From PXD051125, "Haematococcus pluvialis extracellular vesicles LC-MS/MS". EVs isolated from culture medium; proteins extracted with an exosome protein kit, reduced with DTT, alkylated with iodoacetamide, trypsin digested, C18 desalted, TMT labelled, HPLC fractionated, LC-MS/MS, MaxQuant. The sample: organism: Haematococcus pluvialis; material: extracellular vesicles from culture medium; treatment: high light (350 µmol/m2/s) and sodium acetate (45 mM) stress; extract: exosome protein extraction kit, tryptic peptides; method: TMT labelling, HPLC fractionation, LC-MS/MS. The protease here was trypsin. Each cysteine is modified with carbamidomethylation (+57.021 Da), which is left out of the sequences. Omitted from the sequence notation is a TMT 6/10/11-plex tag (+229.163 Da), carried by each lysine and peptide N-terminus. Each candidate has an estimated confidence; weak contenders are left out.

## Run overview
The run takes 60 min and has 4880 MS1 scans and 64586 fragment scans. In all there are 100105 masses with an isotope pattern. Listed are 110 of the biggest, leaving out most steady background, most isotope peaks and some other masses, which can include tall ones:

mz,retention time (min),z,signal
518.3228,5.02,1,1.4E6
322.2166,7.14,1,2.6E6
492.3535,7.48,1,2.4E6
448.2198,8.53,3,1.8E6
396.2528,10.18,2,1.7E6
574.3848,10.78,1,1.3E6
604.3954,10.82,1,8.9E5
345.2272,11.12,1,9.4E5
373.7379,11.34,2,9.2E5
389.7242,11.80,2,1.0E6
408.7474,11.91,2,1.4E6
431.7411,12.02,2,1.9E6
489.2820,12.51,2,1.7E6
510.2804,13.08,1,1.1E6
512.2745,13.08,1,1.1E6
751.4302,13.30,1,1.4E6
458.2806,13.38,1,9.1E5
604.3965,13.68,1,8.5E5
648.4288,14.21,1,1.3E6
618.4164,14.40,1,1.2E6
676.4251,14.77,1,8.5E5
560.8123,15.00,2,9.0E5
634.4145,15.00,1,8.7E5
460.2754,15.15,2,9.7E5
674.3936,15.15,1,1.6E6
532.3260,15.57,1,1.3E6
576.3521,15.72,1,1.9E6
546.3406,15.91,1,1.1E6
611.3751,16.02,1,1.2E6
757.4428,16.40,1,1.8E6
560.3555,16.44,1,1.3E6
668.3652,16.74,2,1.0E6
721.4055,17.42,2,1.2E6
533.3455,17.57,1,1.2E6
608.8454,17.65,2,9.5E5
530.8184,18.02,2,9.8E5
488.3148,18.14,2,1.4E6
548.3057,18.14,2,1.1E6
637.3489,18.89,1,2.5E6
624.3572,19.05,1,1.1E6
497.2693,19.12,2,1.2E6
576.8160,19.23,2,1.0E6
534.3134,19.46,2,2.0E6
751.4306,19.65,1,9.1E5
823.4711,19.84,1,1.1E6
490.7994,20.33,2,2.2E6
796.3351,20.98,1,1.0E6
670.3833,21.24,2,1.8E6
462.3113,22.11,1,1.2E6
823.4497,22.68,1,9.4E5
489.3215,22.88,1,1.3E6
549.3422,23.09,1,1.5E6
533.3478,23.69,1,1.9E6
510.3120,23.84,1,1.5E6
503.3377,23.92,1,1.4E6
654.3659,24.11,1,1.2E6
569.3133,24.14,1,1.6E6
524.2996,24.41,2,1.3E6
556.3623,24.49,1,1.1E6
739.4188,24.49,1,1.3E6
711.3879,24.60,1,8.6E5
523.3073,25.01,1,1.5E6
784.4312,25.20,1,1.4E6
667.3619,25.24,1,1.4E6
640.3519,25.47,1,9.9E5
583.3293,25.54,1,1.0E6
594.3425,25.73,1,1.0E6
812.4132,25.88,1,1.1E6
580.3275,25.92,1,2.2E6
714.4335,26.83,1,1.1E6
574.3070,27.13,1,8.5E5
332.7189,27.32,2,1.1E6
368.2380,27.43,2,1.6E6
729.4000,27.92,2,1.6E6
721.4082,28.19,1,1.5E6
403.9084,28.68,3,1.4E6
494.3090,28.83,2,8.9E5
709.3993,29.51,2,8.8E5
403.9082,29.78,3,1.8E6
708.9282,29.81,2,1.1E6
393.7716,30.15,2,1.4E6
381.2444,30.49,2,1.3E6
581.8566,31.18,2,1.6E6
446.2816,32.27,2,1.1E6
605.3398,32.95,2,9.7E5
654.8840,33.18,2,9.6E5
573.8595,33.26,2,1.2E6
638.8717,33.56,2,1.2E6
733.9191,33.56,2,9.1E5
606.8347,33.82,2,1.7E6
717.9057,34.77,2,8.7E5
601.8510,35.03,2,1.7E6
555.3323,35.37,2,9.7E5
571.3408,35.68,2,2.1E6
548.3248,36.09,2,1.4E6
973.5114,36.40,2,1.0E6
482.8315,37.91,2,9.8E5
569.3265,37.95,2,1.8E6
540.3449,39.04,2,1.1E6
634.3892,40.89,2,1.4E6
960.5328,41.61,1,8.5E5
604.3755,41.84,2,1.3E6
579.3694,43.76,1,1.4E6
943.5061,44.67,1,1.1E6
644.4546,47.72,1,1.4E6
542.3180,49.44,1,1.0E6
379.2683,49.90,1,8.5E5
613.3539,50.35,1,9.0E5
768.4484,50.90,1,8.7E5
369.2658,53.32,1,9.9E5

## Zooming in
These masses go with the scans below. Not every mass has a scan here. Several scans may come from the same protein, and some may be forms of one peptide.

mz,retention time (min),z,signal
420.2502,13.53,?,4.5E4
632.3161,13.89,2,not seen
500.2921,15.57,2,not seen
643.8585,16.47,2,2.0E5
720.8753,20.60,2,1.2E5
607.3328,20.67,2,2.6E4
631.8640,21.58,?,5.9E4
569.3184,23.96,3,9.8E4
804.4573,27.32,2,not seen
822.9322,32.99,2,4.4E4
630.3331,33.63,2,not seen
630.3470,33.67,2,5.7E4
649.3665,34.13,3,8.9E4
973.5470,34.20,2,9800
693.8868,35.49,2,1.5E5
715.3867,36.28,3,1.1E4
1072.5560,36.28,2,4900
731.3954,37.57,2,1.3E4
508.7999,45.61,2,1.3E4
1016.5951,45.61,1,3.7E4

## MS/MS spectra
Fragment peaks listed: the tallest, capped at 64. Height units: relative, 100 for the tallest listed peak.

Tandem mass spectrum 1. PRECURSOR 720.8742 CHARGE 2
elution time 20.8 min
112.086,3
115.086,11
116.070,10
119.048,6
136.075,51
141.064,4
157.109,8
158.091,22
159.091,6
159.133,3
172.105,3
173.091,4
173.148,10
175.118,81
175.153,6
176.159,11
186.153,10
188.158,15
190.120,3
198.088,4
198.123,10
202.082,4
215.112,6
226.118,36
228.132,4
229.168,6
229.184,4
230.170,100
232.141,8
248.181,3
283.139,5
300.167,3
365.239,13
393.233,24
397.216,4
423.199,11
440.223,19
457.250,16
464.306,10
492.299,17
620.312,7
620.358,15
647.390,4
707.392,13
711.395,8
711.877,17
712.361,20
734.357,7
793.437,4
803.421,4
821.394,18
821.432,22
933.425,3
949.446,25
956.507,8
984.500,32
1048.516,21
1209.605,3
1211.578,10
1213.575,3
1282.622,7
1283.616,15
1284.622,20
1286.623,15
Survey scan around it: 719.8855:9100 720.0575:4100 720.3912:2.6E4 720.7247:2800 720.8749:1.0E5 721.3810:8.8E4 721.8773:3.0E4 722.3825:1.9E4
Annotation: 175.118 is y1, 232.141 is y2, 457.250 is y4, 620.312 is y5, 734.357 is y6, 821.394 is y7, 949.446 is y8, 1048.516 is y9, 393.233 is b1, 492.299 is b2, 620.358 is b3, 707.392 is b4, 821.432 is b5, 984.500 is b6, 1209.605 is b8, 157.109 is y1-H2O, 158.091 is y1-NH3, 215.112 is y2-NH3, 440.223 is y4-NH3, 803.421 is b5-H2O, 365.239 is a1, 464.306 is a2, 793.437 is a5, 956.507 is a6, 711.877 is precursor-H2O^2, 712.361 is precursor-NH3^2, 198.123 is PQ-CO internal, 202.082 is SN internal, 226.118 is PQ internal, 228.132 is VQ internal, 283.139 is PQG internal, 112.086 is R-NH3 immonium, 136.075 is Y immonium, 230.170 is intact tag
Assignment: YVQSNYPQGR - 0.99
Protein: SSD domain-containing protein (HaLaN_03903, A0A699YLX5, Haematococcus lacustris)

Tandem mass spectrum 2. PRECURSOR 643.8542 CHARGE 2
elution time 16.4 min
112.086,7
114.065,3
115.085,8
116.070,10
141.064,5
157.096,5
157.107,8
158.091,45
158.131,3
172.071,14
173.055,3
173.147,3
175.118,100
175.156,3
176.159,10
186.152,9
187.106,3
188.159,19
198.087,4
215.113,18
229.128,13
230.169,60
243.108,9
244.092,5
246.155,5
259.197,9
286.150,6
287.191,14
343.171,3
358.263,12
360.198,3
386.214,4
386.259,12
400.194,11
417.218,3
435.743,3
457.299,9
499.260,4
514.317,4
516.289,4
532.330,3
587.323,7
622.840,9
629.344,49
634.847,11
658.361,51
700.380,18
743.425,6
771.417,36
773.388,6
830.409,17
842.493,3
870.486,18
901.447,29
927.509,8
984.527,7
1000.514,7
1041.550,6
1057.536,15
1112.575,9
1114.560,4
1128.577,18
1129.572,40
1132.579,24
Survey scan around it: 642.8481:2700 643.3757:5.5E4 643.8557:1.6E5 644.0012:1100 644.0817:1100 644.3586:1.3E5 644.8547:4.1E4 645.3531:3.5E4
Annotation: 175.118 is y1, 246.155 is y2, 360.198 is y4, 417.218 is y5, 516.289 is y6, 587.323 is y7, 658.361 is y8, 773.388 is y9, 830.409 is y10, 901.447 is y11, 1000.514 is y12, 287.191 is b1, 386.259 is b2, 457.299 is b3, 514.317 is b4, 629.344 is b5, 700.380 is b6, 771.417 is b7, 870.486 is b8, 927.509 is b9, 984.527 is b10, 1041.550 is b11, 157.107 is y1-H2O, 158.091 is y1-NH3, 229.128 is y2-NH3, 286.150 is y3-NH3, 343.171 is y4-NH3, 400.194 is y5-NH3, 499.260 is y6-NH3, 259.197 is a1, 358.263 is a2, 743.425 is a7, 842.493 is a8, 634.847 is precursor-H2O^2, 157.096 is VG internal, 172.071 is GGG internal, 173.055 is GD internal, 243.108 is GGGA internal, 244.092 is AGD internal, 112.086 is R-NH3 immonium, 230.169 is intact tag
Assignment: GVAGDAAVGGGAR - 0.99
Protein: Glyoxal oxidase N-terminal domain-containing protein (HaLaN_22272, A0A699ZZT4, Haematococcus lacustris)

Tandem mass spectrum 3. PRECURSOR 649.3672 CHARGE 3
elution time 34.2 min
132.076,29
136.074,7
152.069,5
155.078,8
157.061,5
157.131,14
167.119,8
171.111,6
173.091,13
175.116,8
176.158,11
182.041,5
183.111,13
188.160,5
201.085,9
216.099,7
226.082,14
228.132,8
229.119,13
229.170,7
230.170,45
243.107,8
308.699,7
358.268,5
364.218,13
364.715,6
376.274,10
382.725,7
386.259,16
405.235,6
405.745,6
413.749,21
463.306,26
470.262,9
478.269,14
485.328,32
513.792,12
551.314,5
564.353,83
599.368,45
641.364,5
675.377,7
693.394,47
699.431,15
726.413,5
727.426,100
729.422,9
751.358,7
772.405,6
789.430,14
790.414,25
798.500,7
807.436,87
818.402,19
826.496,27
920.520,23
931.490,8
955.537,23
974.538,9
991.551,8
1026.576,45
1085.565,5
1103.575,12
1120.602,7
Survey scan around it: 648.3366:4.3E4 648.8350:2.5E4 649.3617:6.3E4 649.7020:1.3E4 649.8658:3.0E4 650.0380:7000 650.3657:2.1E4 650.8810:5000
Annotation: 376.274 is y1, 463.306 is y2, 564.353 is y3, 693.394 is y4, 807.436 is y5, 920.520 is y6, 991.551 is y7, 1120.602 is y8, 386.259 is b2, 485.328 is b3, 599.368 is b4, 727.426 is b5, 826.496 is b6, 955.537 is b7, 1026.576 is b8, 789.430 is y5-H2O, 790.414 is y5-NH3, 974.538 is y7-NH3, 1103.575 is y8-NH3, 772.405 is y12-NH3^2, 358.268 is a2, 699.431 is a5, 798.500 is a6, 173.091 is EA-CO internal, 201.085 is EA internal, 228.132 is QV internal, 229.119 is VE internal, 243.107 is NQ internal, 230.170 is intact tag
Assignment: GVVNQVEAINETSK - 0.99
Protein: J domain-containing protein (HaLaN_18986, A0A699ZFX8, Haematococcus lacustris)

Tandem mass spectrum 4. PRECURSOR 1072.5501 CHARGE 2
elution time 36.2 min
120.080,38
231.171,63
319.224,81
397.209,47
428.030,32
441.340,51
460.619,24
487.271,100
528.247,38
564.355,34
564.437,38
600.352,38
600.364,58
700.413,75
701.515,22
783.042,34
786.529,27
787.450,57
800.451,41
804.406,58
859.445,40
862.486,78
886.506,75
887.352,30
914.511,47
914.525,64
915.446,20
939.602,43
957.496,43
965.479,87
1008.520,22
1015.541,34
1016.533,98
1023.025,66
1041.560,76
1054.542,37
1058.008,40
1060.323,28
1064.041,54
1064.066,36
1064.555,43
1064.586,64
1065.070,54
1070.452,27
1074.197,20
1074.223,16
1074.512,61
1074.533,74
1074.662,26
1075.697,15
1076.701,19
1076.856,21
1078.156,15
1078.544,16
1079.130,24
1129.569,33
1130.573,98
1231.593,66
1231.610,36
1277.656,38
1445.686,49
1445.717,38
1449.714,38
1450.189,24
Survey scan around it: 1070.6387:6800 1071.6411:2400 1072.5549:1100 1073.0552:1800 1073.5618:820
Annotation: 564.355 is y3, 1129.569 is y8, 1445.686 is y11, 487.271 is b3, 600.352 is b4, 914.511 is b7, 1130.573 is b9, 1277.656 is b10, 1064.041 is precursor-NH3^2, 120.080 is F immonium
Assignment: ADAIVSQTDFSTDTSK - 0.99
Protein: PKD/REJ-like domain-containing protein (HaLaN_19247, A0A699ZLC1, Haematococcus lacustris)

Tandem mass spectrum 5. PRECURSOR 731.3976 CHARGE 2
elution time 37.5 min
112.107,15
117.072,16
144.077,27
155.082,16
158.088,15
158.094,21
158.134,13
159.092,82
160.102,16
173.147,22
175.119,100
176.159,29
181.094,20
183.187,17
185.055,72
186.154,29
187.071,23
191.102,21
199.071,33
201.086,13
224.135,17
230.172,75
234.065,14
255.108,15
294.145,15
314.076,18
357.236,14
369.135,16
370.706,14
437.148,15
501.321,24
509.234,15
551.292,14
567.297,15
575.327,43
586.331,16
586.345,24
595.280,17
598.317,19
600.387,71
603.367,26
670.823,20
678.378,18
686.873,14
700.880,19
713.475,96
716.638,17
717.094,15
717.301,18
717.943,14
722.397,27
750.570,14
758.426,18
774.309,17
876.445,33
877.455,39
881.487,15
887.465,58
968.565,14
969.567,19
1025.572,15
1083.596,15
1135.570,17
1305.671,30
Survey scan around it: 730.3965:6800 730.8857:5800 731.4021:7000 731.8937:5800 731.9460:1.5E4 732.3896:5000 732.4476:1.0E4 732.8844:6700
Annotation: 175.119 is y1, 575.327 is y4, 876.445 is y7, 586.345 is b4, 758.426 is b6, 887.465 is b7, 158.094 is y1-NH3, 1083.596 is b9-H2O, 722.397 is precursor-H2O^2, 159.092 is W immonium, 230.172 is intact tag
Assignment: VAADTAEITWR - 0.90
Protein: Elongator complex protein 1 (HaLaN_18597, A0A699ZGH5, Haematococcus lacustris)

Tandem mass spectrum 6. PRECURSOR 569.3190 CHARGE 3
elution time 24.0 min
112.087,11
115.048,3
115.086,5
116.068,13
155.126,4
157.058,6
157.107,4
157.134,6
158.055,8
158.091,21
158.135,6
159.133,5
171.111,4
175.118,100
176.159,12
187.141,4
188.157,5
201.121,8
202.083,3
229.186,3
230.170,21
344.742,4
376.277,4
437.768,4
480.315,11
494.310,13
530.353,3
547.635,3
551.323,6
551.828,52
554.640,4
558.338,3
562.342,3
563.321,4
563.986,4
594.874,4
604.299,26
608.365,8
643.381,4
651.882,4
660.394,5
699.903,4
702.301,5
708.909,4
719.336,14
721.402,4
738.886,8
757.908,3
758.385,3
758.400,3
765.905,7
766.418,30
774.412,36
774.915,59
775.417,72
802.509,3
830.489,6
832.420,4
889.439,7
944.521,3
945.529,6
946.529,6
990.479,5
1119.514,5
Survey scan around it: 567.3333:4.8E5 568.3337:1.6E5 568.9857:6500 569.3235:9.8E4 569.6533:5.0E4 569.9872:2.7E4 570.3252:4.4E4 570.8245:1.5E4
Annotation: 175.118 is y1, 604.299 is y5, 719.336 is y6, 832.420 is y7, 889.439 is y8, 990.479 is y9, 1119.514 is y10, 437.768 is b4^2, 494.310 is b5^2, 551.828 is b6^2, 608.365 is b7^2, 651.882 is b8^2, 708.909 is b9^2, 766.418 is b10^2, 157.107 is y1-H2O, 158.091 is y1-NH3, 702.301 is y6-NH3, 643.381 is b8-NH3^2, 699.903 is b9-H2O^2, 757.908 is b10-NH3^2, 563.321 is precursor-H2O^3, 171.111 is GI internal, 201.121 is LS internal, 202.083 is SN internal, 112.087 is R-NH3 immonium, 230.170 is intact tag
Assignment: KETGIDLSNDR - 0.99
Protein: Uncharacterized protein (HaLaN_18190, A0A699ZRE5, Haematococcus lacustris)

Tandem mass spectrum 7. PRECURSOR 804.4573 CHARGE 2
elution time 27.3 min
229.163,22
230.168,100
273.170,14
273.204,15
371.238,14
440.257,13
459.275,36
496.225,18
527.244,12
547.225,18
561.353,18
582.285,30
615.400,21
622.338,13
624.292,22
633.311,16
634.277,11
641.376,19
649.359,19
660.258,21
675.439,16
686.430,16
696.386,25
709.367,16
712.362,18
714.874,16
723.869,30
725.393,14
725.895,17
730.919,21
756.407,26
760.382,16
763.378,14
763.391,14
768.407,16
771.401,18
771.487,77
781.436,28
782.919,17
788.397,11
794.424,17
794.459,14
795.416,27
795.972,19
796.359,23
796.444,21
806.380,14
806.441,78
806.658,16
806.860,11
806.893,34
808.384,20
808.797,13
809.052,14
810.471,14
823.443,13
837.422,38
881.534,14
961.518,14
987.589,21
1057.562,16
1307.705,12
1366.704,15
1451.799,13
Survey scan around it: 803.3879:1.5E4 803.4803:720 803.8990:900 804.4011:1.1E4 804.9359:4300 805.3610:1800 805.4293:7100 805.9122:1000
Annotation: 561.353 is y3, 771.487 is y5, 1307.705 is y10, 459.275 is b3, 622.338 is b4, 709.367 is b5, 837.422 is b6, 230.168 is intact tag
Assignment: AASYSQPLANK - 0.99
Protein: Bms1-type G domain-containing protein (HaLaN_20731, A0A699ZLQ1, Haematococcus lacustris)

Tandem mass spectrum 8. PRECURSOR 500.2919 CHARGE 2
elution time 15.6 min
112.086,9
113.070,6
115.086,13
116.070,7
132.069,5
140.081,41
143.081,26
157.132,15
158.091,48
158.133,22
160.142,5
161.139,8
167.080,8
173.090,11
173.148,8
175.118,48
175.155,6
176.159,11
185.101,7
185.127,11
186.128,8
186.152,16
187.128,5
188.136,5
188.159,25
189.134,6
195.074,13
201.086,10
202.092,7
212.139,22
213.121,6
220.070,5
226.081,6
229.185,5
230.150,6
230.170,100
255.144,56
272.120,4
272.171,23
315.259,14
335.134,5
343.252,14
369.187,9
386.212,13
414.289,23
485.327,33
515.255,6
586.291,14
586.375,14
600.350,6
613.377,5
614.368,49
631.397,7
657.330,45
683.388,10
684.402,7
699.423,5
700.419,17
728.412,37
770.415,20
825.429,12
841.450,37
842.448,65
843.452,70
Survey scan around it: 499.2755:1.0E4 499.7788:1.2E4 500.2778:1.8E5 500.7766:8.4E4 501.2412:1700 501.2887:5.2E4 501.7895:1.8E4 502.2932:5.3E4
Annotation: 175.118 is y1, 272.171 is y2, 386.212 is y3, 515.255 is y4, 586.291 is y5, 657.330 is y6, 343.252 is b1, 414.289 is b2, 485.327 is b3, 614.368 is b4, 728.412 is b5, 158.091 is y1-NH3, 255.144 is y2-NH3, 369.187 is y3-NH3, 315.259 is a1, 586.375 is a4, 700.419 is a5, 272.120 is AAE internal, 112.086 is R-NH3 immonium, 230.170 is intact tag
Assignment: IAAENPR - 0.99
Protein: Phosphate transport system substrate-binding protein (HaLaN_19499, A0A699ZUW7, Haematococcus lacustris)

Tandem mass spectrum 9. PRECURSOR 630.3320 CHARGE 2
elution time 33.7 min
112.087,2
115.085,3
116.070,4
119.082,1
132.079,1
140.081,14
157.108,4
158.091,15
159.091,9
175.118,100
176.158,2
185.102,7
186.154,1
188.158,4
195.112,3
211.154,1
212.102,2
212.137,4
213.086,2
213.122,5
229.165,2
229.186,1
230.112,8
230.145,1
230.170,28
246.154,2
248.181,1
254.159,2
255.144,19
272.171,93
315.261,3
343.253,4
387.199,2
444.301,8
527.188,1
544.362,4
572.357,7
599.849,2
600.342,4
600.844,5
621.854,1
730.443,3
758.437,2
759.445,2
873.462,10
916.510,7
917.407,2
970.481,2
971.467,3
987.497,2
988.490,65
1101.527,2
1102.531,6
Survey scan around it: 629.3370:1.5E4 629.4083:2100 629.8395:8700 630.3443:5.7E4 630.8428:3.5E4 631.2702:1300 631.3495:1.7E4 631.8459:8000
Annotation: 175.118 is y1, 272.171 is y2, 387.199 is y3, 917.407 is y7, 343.253 is b1, 444.301 is b2, 572.357 is b3, 758.437 is b4, 873.462 is b5, 988.490 is b6, 157.108 is y1-H2O, 158.091 is y1-NH3, 254.159 is y2-H2O, 255.144 is y2-NH3, 970.481 is b6-H2O, 971.467 is b6-NH3, 315.261 is a1, 544.362 is a3, 730.443 is a4, 212.102 is TQ-H2O internal, 213.086 is DP internal, 230.112 is TQ internal, 112.087 is R-NH3 immonium, 159.091 is W immonium, 230.170 is intact tag
Assignment: LTQWDDPR - 0.99
Protein: Phosphate transport system substrate-binding protein (HaLaN_19499, A0A699ZUW7, Haematococcus lacustris)

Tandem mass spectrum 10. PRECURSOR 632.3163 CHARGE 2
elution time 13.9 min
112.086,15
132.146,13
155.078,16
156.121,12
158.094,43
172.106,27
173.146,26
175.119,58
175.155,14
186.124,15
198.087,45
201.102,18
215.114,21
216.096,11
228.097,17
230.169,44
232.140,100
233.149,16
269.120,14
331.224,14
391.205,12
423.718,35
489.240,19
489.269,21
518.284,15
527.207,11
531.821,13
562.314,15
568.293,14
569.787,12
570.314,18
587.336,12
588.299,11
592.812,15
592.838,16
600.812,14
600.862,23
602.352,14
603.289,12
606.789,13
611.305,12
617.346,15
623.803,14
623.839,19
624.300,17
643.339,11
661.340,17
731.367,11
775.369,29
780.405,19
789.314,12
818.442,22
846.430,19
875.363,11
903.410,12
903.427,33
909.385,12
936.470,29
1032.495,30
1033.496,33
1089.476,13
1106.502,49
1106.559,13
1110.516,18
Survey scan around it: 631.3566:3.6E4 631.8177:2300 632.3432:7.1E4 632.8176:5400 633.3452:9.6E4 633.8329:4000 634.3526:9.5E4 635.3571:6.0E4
Annotation: 175.119 is y1, 232.140 is y2, 489.240 is y5, 603.289 is y6, 775.369 is y8, 903.427 is y9, 489.269 is b2, 846.430 is b6, 1032.495 is b8, 158.094 is y1-NH3, 215.114 is y2-NH3, 643.339 is b4-H2O, 818.442 is a6, 623.803 is precursor-NH3^2, 112.086 is R-NH3 immonium, 230.169 is intact tag, 624.300 is precursor-NH3^2 13C, 1033.496 is b8 13C
Assignment: MQATNAADGR - 0.99
Protein: PKD/REJ-like domain-containing protein (HaLaN_04192, A0A699YIP7, Haematococcus lacustris)

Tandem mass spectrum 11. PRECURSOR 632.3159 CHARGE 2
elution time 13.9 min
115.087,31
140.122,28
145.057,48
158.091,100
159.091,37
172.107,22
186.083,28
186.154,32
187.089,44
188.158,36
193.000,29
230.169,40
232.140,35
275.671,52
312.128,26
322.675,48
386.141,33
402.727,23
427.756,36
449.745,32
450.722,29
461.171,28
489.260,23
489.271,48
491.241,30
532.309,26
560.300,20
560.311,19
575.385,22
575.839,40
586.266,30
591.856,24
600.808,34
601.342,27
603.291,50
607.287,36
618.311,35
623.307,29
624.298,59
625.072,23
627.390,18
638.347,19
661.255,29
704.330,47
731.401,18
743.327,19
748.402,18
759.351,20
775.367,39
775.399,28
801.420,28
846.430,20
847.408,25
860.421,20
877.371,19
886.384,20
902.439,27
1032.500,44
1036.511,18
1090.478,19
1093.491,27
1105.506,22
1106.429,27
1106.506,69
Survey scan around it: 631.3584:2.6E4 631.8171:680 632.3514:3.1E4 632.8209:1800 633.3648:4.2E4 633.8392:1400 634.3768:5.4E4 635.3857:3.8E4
The same precursor as scan 10 and at about the same time. The peaks in common include scan 10's b2, b6, b8, y2, y6 and y8.
Annotation: 232.140 is y2, 603.291 is y6, 704.330 is y7, 775.367 is y8, 489.271 is b2, 560.311 is b3, 775.399 is b5, 846.430 is b6, 1032.500 is b8, 158.091 is y1-NH3, 586.266 is y6-NH3, 886.384 is y9-NH3, 532.309 is a3, 623.307 is precursor-H2O^2, 230.169 is intact tag
Assignment: MQATNAADGR - 0.99
Protein: PKD/REJ-like domain-containing protein (HaLaN_04192, A0A699YIP7, Haematococcus lacustris)

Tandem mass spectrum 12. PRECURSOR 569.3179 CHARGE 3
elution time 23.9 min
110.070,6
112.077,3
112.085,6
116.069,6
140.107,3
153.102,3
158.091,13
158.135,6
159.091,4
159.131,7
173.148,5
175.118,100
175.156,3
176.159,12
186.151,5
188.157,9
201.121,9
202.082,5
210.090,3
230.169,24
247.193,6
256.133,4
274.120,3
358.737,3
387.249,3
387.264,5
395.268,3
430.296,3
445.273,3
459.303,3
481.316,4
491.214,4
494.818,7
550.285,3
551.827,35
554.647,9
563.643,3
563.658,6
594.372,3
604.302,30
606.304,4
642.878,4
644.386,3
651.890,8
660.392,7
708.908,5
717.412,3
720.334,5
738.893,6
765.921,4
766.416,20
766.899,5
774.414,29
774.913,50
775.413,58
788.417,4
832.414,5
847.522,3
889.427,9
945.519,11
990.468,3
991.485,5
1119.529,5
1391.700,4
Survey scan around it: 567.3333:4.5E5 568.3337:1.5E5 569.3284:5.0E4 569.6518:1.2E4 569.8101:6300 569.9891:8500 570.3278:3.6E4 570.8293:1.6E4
The same precursor as scan 6 and at about the same time. The peaks in common include scan 6's b9^2, b10^2, y1, y5, y7, y8, y9 and y10.
Annotation: 175.118 is y1, 491.214 is y4, 604.302 is y5, 832.414 is y7, 889.427 is y8, 990.468 is y9, 1119.529 is y10, 358.737 is b2^2, 551.827 is b6^2, 651.890 is b8^2, 708.908 is b9^2, 766.416 is b10^2, 158.091 is y1-NH3, 642.878 is b8-H2O^2, 563.643 is precursor-NH3^3, 112.085 is R-NH3 immonium, 230.169 is intact tag
Assignment: KETGIDLSNDR - 0.99
Protein: Uncharacterized protein (HaLaN_18190, A0A699ZRE5, Haematococcus lacustris)

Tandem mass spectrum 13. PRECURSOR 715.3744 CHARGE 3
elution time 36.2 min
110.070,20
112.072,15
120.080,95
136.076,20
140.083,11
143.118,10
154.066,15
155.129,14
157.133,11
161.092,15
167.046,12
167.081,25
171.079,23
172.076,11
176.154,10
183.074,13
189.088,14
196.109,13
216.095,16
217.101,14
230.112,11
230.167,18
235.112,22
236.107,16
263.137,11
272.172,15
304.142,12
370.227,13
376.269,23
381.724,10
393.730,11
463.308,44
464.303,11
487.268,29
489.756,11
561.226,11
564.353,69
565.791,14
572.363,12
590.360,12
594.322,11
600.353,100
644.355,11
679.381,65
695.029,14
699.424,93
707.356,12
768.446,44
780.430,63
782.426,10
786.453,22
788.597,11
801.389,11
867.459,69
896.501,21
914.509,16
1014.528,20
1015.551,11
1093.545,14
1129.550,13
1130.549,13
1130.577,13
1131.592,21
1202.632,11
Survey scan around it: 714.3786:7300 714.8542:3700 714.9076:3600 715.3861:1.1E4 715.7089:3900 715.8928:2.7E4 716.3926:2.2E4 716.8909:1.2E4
Same neutral mass as scan 4, in a different charge state and at about the same time. Shared peaks include scan 4's b3, b4, b7, b9, y3 and y8.
Annotation: 376.269 is y1, 463.308 is y2, 564.353 is y3, 679.381 is y4, 780.430 is y5, 867.459 is y6, 1014.528 is y7, 1129.550 is y8, 487.268 is b3, 600.353 is b4, 699.424 is b5, 786.453 is b6, 914.509 is b7, 1015.551 is b8, 1130.577 is b9, 768.446 is b6-H2O, 896.501 is b7-H2O, 161.092 is ST-CO internal, 189.088 is ST internal, 216.095 is SQ internal, 230.112 is QT internal, 120.080 is F immonium, 230.167 is intact tag, 1130.549 is y8 13C
Assignment: ADAIVSQTDFSTDTSK - 0.99
Protein: PKD/REJ-like domain-containing protein (HaLaN_19247, A0A699ZLC1, Haematococcus lacustris)

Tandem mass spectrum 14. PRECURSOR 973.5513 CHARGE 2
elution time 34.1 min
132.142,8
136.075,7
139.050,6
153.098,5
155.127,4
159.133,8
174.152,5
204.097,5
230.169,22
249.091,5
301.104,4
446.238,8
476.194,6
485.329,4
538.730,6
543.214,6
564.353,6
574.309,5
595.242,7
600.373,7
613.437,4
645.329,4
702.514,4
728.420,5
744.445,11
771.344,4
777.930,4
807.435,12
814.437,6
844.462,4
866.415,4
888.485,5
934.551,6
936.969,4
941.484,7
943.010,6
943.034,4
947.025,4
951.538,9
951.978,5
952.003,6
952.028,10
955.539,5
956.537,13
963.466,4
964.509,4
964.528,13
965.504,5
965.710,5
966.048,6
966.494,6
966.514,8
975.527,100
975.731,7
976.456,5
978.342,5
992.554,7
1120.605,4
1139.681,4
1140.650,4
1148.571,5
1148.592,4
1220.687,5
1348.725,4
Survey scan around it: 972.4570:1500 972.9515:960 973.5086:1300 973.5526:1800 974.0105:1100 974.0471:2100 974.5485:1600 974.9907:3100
Same neutral mass as scan 3, at another charge and at about the same time. Recurring here: scan 3's b3, b7, y3, y5 and y8.
Annotation: 564.353 is y3, 807.435 is y5, 1120.605 is y8, 485.329 is b3, 955.539 is b7, 1139.681 is b9, 964.528 is precursor-H2O^2, 230.169 is intact tag
Assignment: GVVNQVEAINETSK - 0.90
Protein: J domain-containing protein (HaLaN_18986, A0A699ZFX8, Haematococcus lacustris)

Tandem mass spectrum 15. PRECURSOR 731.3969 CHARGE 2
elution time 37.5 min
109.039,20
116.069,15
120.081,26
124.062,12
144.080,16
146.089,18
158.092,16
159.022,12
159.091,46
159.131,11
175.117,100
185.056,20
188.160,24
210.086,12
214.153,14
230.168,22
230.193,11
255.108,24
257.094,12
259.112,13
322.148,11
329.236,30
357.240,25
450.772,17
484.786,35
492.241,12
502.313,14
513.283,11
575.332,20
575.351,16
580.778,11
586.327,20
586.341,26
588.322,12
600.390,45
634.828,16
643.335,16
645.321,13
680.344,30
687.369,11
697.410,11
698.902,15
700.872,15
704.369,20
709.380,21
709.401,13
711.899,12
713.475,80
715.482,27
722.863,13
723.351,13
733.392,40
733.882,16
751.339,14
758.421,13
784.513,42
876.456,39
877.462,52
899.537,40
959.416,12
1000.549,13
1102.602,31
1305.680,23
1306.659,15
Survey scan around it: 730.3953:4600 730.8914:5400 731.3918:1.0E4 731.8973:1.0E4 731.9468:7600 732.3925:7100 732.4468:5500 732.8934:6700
Same precursor as scan 5 and at about the same time. The peaks in common include scan 5's b4, b6, y1, y4 and y7.
Annotation: 175.117 is y1, 575.332 is y4, 704.369 is y5, 876.456 is y7, 329.236 is b1, 586.341 is b4, 758.421 is b6, 1000.549 is b8, 158.092 is y1-NH3, 159.091 is W immonium, 230.168 is intact tag
Assignment: VAADTAEITWR - 0.99
Protein: Elongator complex protein 1 (HaLaN_18597, A0A699ZGH5, Haematococcus lacustris)

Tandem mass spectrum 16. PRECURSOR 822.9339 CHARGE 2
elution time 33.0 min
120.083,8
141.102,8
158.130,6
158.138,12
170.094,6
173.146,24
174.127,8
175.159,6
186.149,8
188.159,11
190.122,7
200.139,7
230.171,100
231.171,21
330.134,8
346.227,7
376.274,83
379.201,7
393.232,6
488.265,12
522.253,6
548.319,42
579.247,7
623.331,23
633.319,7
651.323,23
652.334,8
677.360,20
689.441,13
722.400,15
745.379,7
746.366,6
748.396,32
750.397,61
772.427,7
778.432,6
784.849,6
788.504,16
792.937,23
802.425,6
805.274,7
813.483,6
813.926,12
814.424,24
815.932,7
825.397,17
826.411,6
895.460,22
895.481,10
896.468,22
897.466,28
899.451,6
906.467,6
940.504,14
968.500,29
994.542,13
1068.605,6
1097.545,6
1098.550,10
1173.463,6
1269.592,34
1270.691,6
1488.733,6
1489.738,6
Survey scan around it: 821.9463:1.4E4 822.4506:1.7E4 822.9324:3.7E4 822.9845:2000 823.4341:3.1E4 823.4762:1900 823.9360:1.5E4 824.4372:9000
Annotation: 376.274 is y1, 548.319 is y3, 677.360 is y4, 748.396 is y5, 895.481 is y6, 994.542 is y7, 488.265 is b3, 651.323 is b4, 750.397 is b5, 897.466 is b6, 968.500 is b7, 1097.545 is b8, 1269.592 is b10, 633.319 is b4-H2O, 346.227 is a2, 623.331 is a4, 722.400 is a5, 940.504 is a7, 813.926 is precursor-H2O^2, 814.424 is precursor-NH3^2, 120.083 is F immonium, 230.171 is intact tag
Assignment: GSNYVFAEGDK - 0.99
Protein: SSD domain-containing protein (HaLaN_03903, A0A699YLX5, Haematococcus lacustris)

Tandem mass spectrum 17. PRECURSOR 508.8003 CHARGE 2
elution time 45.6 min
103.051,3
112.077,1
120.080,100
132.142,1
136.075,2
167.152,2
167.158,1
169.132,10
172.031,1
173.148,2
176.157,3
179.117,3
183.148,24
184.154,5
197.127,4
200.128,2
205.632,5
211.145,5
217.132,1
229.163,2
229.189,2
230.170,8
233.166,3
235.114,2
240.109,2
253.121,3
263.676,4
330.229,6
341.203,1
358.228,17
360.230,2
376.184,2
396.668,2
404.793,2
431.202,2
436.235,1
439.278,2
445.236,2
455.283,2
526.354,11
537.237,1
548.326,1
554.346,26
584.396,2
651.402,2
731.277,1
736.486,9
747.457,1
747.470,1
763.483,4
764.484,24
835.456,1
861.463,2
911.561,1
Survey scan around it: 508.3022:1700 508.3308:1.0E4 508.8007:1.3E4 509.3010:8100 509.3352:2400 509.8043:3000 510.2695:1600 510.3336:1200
Annotation: 253.121 is y2, 358.228 is b1, 455.283 is b2, 554.346 is b3, 651.402 is b4, 764.484 is b5, 911.561 is b6, 445.236 is y4-H2O, 747.457 is b5-NH3, 330.229 is a1, 526.354 is a3, 169.132 is PV-CO internal, 183.148 is PL-CO internal, 197.127 is PV internal, 211.145 is PL internal, 120.080 is F immonium, 230.170 is intact tag
Assignment: QPVPLFS - 0.98
Protein: RING-type domain-containing protein (HaLaN_12956, A0A699Z4N2, Haematococcus lacustris)

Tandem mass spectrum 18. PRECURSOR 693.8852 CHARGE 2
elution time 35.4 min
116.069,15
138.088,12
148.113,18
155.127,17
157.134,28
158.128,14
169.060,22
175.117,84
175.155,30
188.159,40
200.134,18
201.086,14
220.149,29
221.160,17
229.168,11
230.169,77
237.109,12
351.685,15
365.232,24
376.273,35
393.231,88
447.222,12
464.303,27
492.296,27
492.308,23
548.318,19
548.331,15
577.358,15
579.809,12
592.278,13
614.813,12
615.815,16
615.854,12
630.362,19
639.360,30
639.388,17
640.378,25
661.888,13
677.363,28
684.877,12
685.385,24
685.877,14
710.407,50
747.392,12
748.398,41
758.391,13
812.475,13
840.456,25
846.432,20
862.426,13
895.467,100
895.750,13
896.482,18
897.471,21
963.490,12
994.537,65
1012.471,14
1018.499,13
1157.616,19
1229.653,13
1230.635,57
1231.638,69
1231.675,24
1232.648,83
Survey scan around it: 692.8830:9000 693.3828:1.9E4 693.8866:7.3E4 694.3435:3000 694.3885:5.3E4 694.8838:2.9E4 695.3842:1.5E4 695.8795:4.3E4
Against scan 16, the neutral mass is about 258.10 Da lighter. Recurring here: scan 16's y1, y3, y4, y5, y6 and y7. Moved by the same mass: that scan's b4 to 393.231 (b1 here), b5 to 492.308 (b2 here), b6 to 639.360 (b3 here), b7 to 710.407 (b4 here).
Annotation: 376.273 is y1, 548.318 is y3, 677.363 is y4, 748.398 is y5, 895.467 is y6, 994.537 is y7, 393.231 is b1, 492.308 is b2, 639.360 is b3, 710.407 is b4, 365.232 is a1, 464.303 is a2, 684.877 is precursor-H2O^2, 447.222 is VFAE internal, 230.169 is intact tag
Assignment: YVFAEGDK - 0.99
Protein: SSD domain-containing protein (HaLaN_03903, A0A699YLX5, Haematococcus lacustris)

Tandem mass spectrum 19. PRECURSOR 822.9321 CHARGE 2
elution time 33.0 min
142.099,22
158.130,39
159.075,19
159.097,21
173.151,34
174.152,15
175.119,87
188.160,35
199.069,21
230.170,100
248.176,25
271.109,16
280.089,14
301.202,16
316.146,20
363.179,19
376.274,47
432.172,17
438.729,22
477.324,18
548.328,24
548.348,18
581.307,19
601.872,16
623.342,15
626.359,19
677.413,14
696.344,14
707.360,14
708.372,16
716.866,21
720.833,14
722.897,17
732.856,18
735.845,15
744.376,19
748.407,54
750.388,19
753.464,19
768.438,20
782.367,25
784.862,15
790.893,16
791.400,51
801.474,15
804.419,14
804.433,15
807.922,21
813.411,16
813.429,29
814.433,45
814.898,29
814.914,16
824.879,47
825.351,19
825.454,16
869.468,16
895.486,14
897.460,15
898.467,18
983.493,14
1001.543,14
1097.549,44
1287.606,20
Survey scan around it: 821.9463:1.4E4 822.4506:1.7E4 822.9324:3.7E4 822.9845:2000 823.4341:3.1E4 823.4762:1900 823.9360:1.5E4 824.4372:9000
Same neutral mass and time as scan 16, whose b5, b6, b8, y3, y5 and y6 recur. So this is probably the same peptide, though this scan can't settle it alone.
Annotation: -
Assignment: unassigned

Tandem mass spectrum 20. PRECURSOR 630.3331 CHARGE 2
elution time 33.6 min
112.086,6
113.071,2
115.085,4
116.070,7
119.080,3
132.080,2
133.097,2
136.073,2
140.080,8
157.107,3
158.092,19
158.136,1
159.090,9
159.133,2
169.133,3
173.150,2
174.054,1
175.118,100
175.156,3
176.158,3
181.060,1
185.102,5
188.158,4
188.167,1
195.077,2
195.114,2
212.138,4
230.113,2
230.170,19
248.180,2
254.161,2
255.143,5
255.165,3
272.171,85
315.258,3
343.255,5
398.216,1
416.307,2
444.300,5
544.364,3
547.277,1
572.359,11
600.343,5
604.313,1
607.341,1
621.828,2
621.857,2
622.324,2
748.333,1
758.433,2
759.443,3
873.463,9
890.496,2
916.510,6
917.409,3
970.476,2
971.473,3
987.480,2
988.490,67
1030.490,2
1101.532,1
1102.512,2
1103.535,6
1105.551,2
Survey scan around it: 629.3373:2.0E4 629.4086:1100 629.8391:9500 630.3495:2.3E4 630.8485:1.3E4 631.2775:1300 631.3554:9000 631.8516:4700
The same precursor as scan 9 and at about the same time. Shared peaks include scan 9's b2, b3, b4, b5, b6, y1, y2 and y7.
Annotation: 175.118 is y1, 272.171 is y2, 917.409 is y7, 343.255 is b1, 444.300 is b2, 572.359 is b3, 758.433 is b4, 873.463 is b5, 988.490 is b6, 157.107 is y1-H2O, 158.092 is y1-NH3, 254.161 is y2-H2O, 255.143 is y2-NH3, 970.476 is b6-H2O, 315.258 is a1, 416.307 is a2, 544.364 is a3, 230.113 is TQ internal, 112.086 is R-NH3 immonium, 159.090 is W immonium, 230.170 is intact tag
Assignment: LTQWDDPR - 0.98
Protein: Phosphate transport system substrate-binding protein (HaLaN_19499, A0A699ZUW7, Haematococcus lacustris)

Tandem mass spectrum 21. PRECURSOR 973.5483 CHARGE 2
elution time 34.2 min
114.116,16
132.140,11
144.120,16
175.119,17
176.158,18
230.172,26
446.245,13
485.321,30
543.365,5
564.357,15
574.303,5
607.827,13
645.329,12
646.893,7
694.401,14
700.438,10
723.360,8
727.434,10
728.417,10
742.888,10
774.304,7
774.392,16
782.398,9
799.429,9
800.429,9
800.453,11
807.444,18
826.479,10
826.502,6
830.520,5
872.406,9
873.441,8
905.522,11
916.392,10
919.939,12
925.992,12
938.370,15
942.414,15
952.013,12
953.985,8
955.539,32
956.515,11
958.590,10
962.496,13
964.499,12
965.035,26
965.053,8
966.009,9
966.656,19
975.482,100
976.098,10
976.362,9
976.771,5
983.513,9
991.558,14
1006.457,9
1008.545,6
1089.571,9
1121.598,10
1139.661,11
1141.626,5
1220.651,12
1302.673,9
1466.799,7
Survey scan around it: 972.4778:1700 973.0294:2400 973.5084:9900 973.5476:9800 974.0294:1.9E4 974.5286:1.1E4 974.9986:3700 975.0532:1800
The same neutral mass as scan 3, at another charge and at about the same time. Recurring here: that scan's b3, b5, b6, b7, y3, y5 and y7.
Annotation: 564.357 is y3, 807.444 is y5, 991.558 is y7, 485.321 is b3, 727.434 is b5, 826.502 is b6, 955.539 is b7, 1139.661 is b9, 965.035 is precursor-NH3^2, 230.172 is intact tag
Assignment: GVVNQVEAINETSK - 0.90
Protein: J domain-containing protein (HaLaN_18986, A0A699ZFX8, Haematococcus lacustris)

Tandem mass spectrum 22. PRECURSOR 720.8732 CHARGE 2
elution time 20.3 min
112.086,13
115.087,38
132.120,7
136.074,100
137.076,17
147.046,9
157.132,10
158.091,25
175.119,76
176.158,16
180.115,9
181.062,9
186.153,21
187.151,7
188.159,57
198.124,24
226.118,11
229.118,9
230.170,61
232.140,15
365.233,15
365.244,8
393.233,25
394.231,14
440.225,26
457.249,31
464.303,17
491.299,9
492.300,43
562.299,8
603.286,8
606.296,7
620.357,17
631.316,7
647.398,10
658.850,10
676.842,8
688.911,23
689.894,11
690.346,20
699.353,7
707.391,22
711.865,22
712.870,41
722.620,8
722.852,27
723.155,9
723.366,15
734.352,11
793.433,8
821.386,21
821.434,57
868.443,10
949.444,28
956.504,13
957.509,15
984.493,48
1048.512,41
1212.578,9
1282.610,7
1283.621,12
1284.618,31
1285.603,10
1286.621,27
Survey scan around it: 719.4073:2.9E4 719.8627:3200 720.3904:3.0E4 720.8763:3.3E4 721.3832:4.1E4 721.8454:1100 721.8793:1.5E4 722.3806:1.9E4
Same precursor as scan 1. Recurring here: that scan's b6, y1, y2, y4, y6, y7, y8 and y9.
Annotation: 175.119 is y1, 232.140 is y2, 457.249 is y4, 734.352 is y6, 821.386 is y7, 949.444 is y8, 1048.512 is y9, 393.233 is b1, 492.300 is b2, 620.357 is b3, 707.391 is b4, 821.434 is b5, 984.493 is b6, 158.091 is y1-NH3, 440.225 is y4-NH3, 603.286 is y5-NH3, 464.303 is a2, 793.433 is a5, 956.504 is a6, 711.865 is precursor-H2O^2, 198.124 is PQ-CO internal, 226.118 is PQ internal, 112.086 is R-NH3 immonium, 136.074 is Y immonium, 230.170 is intact tag, 137.076 is Y immonium 13C, 957.509 is a6 13C
Assignment: YVQSNYPQGR - 0.99
Protein: SSD domain-containing protein (HaLaN_03903, A0A699YLX5, Haematococcus lacustris)

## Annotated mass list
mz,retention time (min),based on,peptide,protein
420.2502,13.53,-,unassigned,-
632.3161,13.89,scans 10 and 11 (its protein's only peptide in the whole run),MQATNAADGR,PKD/REJ-like domain-containing protein (A0A699YIP7) (rests on one peptide)
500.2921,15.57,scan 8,IAAENPR,Phosphate transport system substrate-binding protein (A0A699ZUW7)
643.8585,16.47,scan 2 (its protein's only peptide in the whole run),GVAGDAAVGGGAR,Glyoxal oxidase N-terminal domain-containing protein (A0A699ZZT4) (rests on one peptide)
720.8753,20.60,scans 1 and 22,YVQSNYPQGR,SSD domain-containing protein (A0A699YLX5)
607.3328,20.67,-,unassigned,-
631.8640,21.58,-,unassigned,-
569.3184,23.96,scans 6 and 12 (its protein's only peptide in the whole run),KETGIDLSNDR,Uncharacterized protein (A0A699ZRE5) (rests on one peptide)
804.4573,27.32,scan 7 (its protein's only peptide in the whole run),AASYSQPLANK,Bms1-type G domain-containing protein (A0A699ZLQ1) (rests on one peptide)
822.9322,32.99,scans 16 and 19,GSNYVFAEGDK,SSD domain-containing protein (A0A699YLX5)
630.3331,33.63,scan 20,LTQWDDPR,Phosphate transport system substrate-binding protein (A0A699ZUW7)
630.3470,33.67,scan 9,LTQWDDPR,Phosphate transport system substrate-binding protein (A0A699ZUW7)
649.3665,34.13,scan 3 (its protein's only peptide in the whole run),GVVNQVEAINETSK,J domain-containing protein (A0A699ZFX8) (rests on one peptide)
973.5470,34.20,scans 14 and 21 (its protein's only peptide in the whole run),GVVNQVEAINETSK,J domain-containing protein (A0A699ZFX8) (rests on one peptide)
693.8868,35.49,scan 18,YVFAEGDK,SSD domain-containing protein (A0A699YLX5)
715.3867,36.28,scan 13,ADAIVSQTDFSTDTSK,PKD/REJ-like domain-containing protein (A0A699ZLC1)
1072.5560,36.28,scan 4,ADAIVSQTDFSTDTSK,PKD/REJ-like domain-containing protein (A0A699ZLC1)
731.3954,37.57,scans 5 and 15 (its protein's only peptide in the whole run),VAADTAEITWR,Elongator complex protein 1 (A0A699ZGH5) (rests on one peptide)
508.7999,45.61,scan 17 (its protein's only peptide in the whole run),QPVPLFS,RING-type domain-containing protein (A0A699Z4N2) (rests on one peptide)
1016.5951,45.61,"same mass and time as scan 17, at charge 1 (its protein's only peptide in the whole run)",QPVPLFS,RING-type domain-containing protein (A0A699Z4N2) (rests on one peptide)

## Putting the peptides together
- Scans 1, 16, 18 and 22: 3 peptides of SSD domain-containing protein (HaLaN_03903, A0A699YLX5, Haematococcus lacustris). These scans cover residues 161-170 and 822-832 of its 964 residues.
- Scans 8, 9 and 20: 2 peptides of Phosphate transport system substrate-binding protein (HaLaN_19499, A0A699ZUW7, Haematococcus lacustris). These scans cover residues 37-51 of its 85 residues.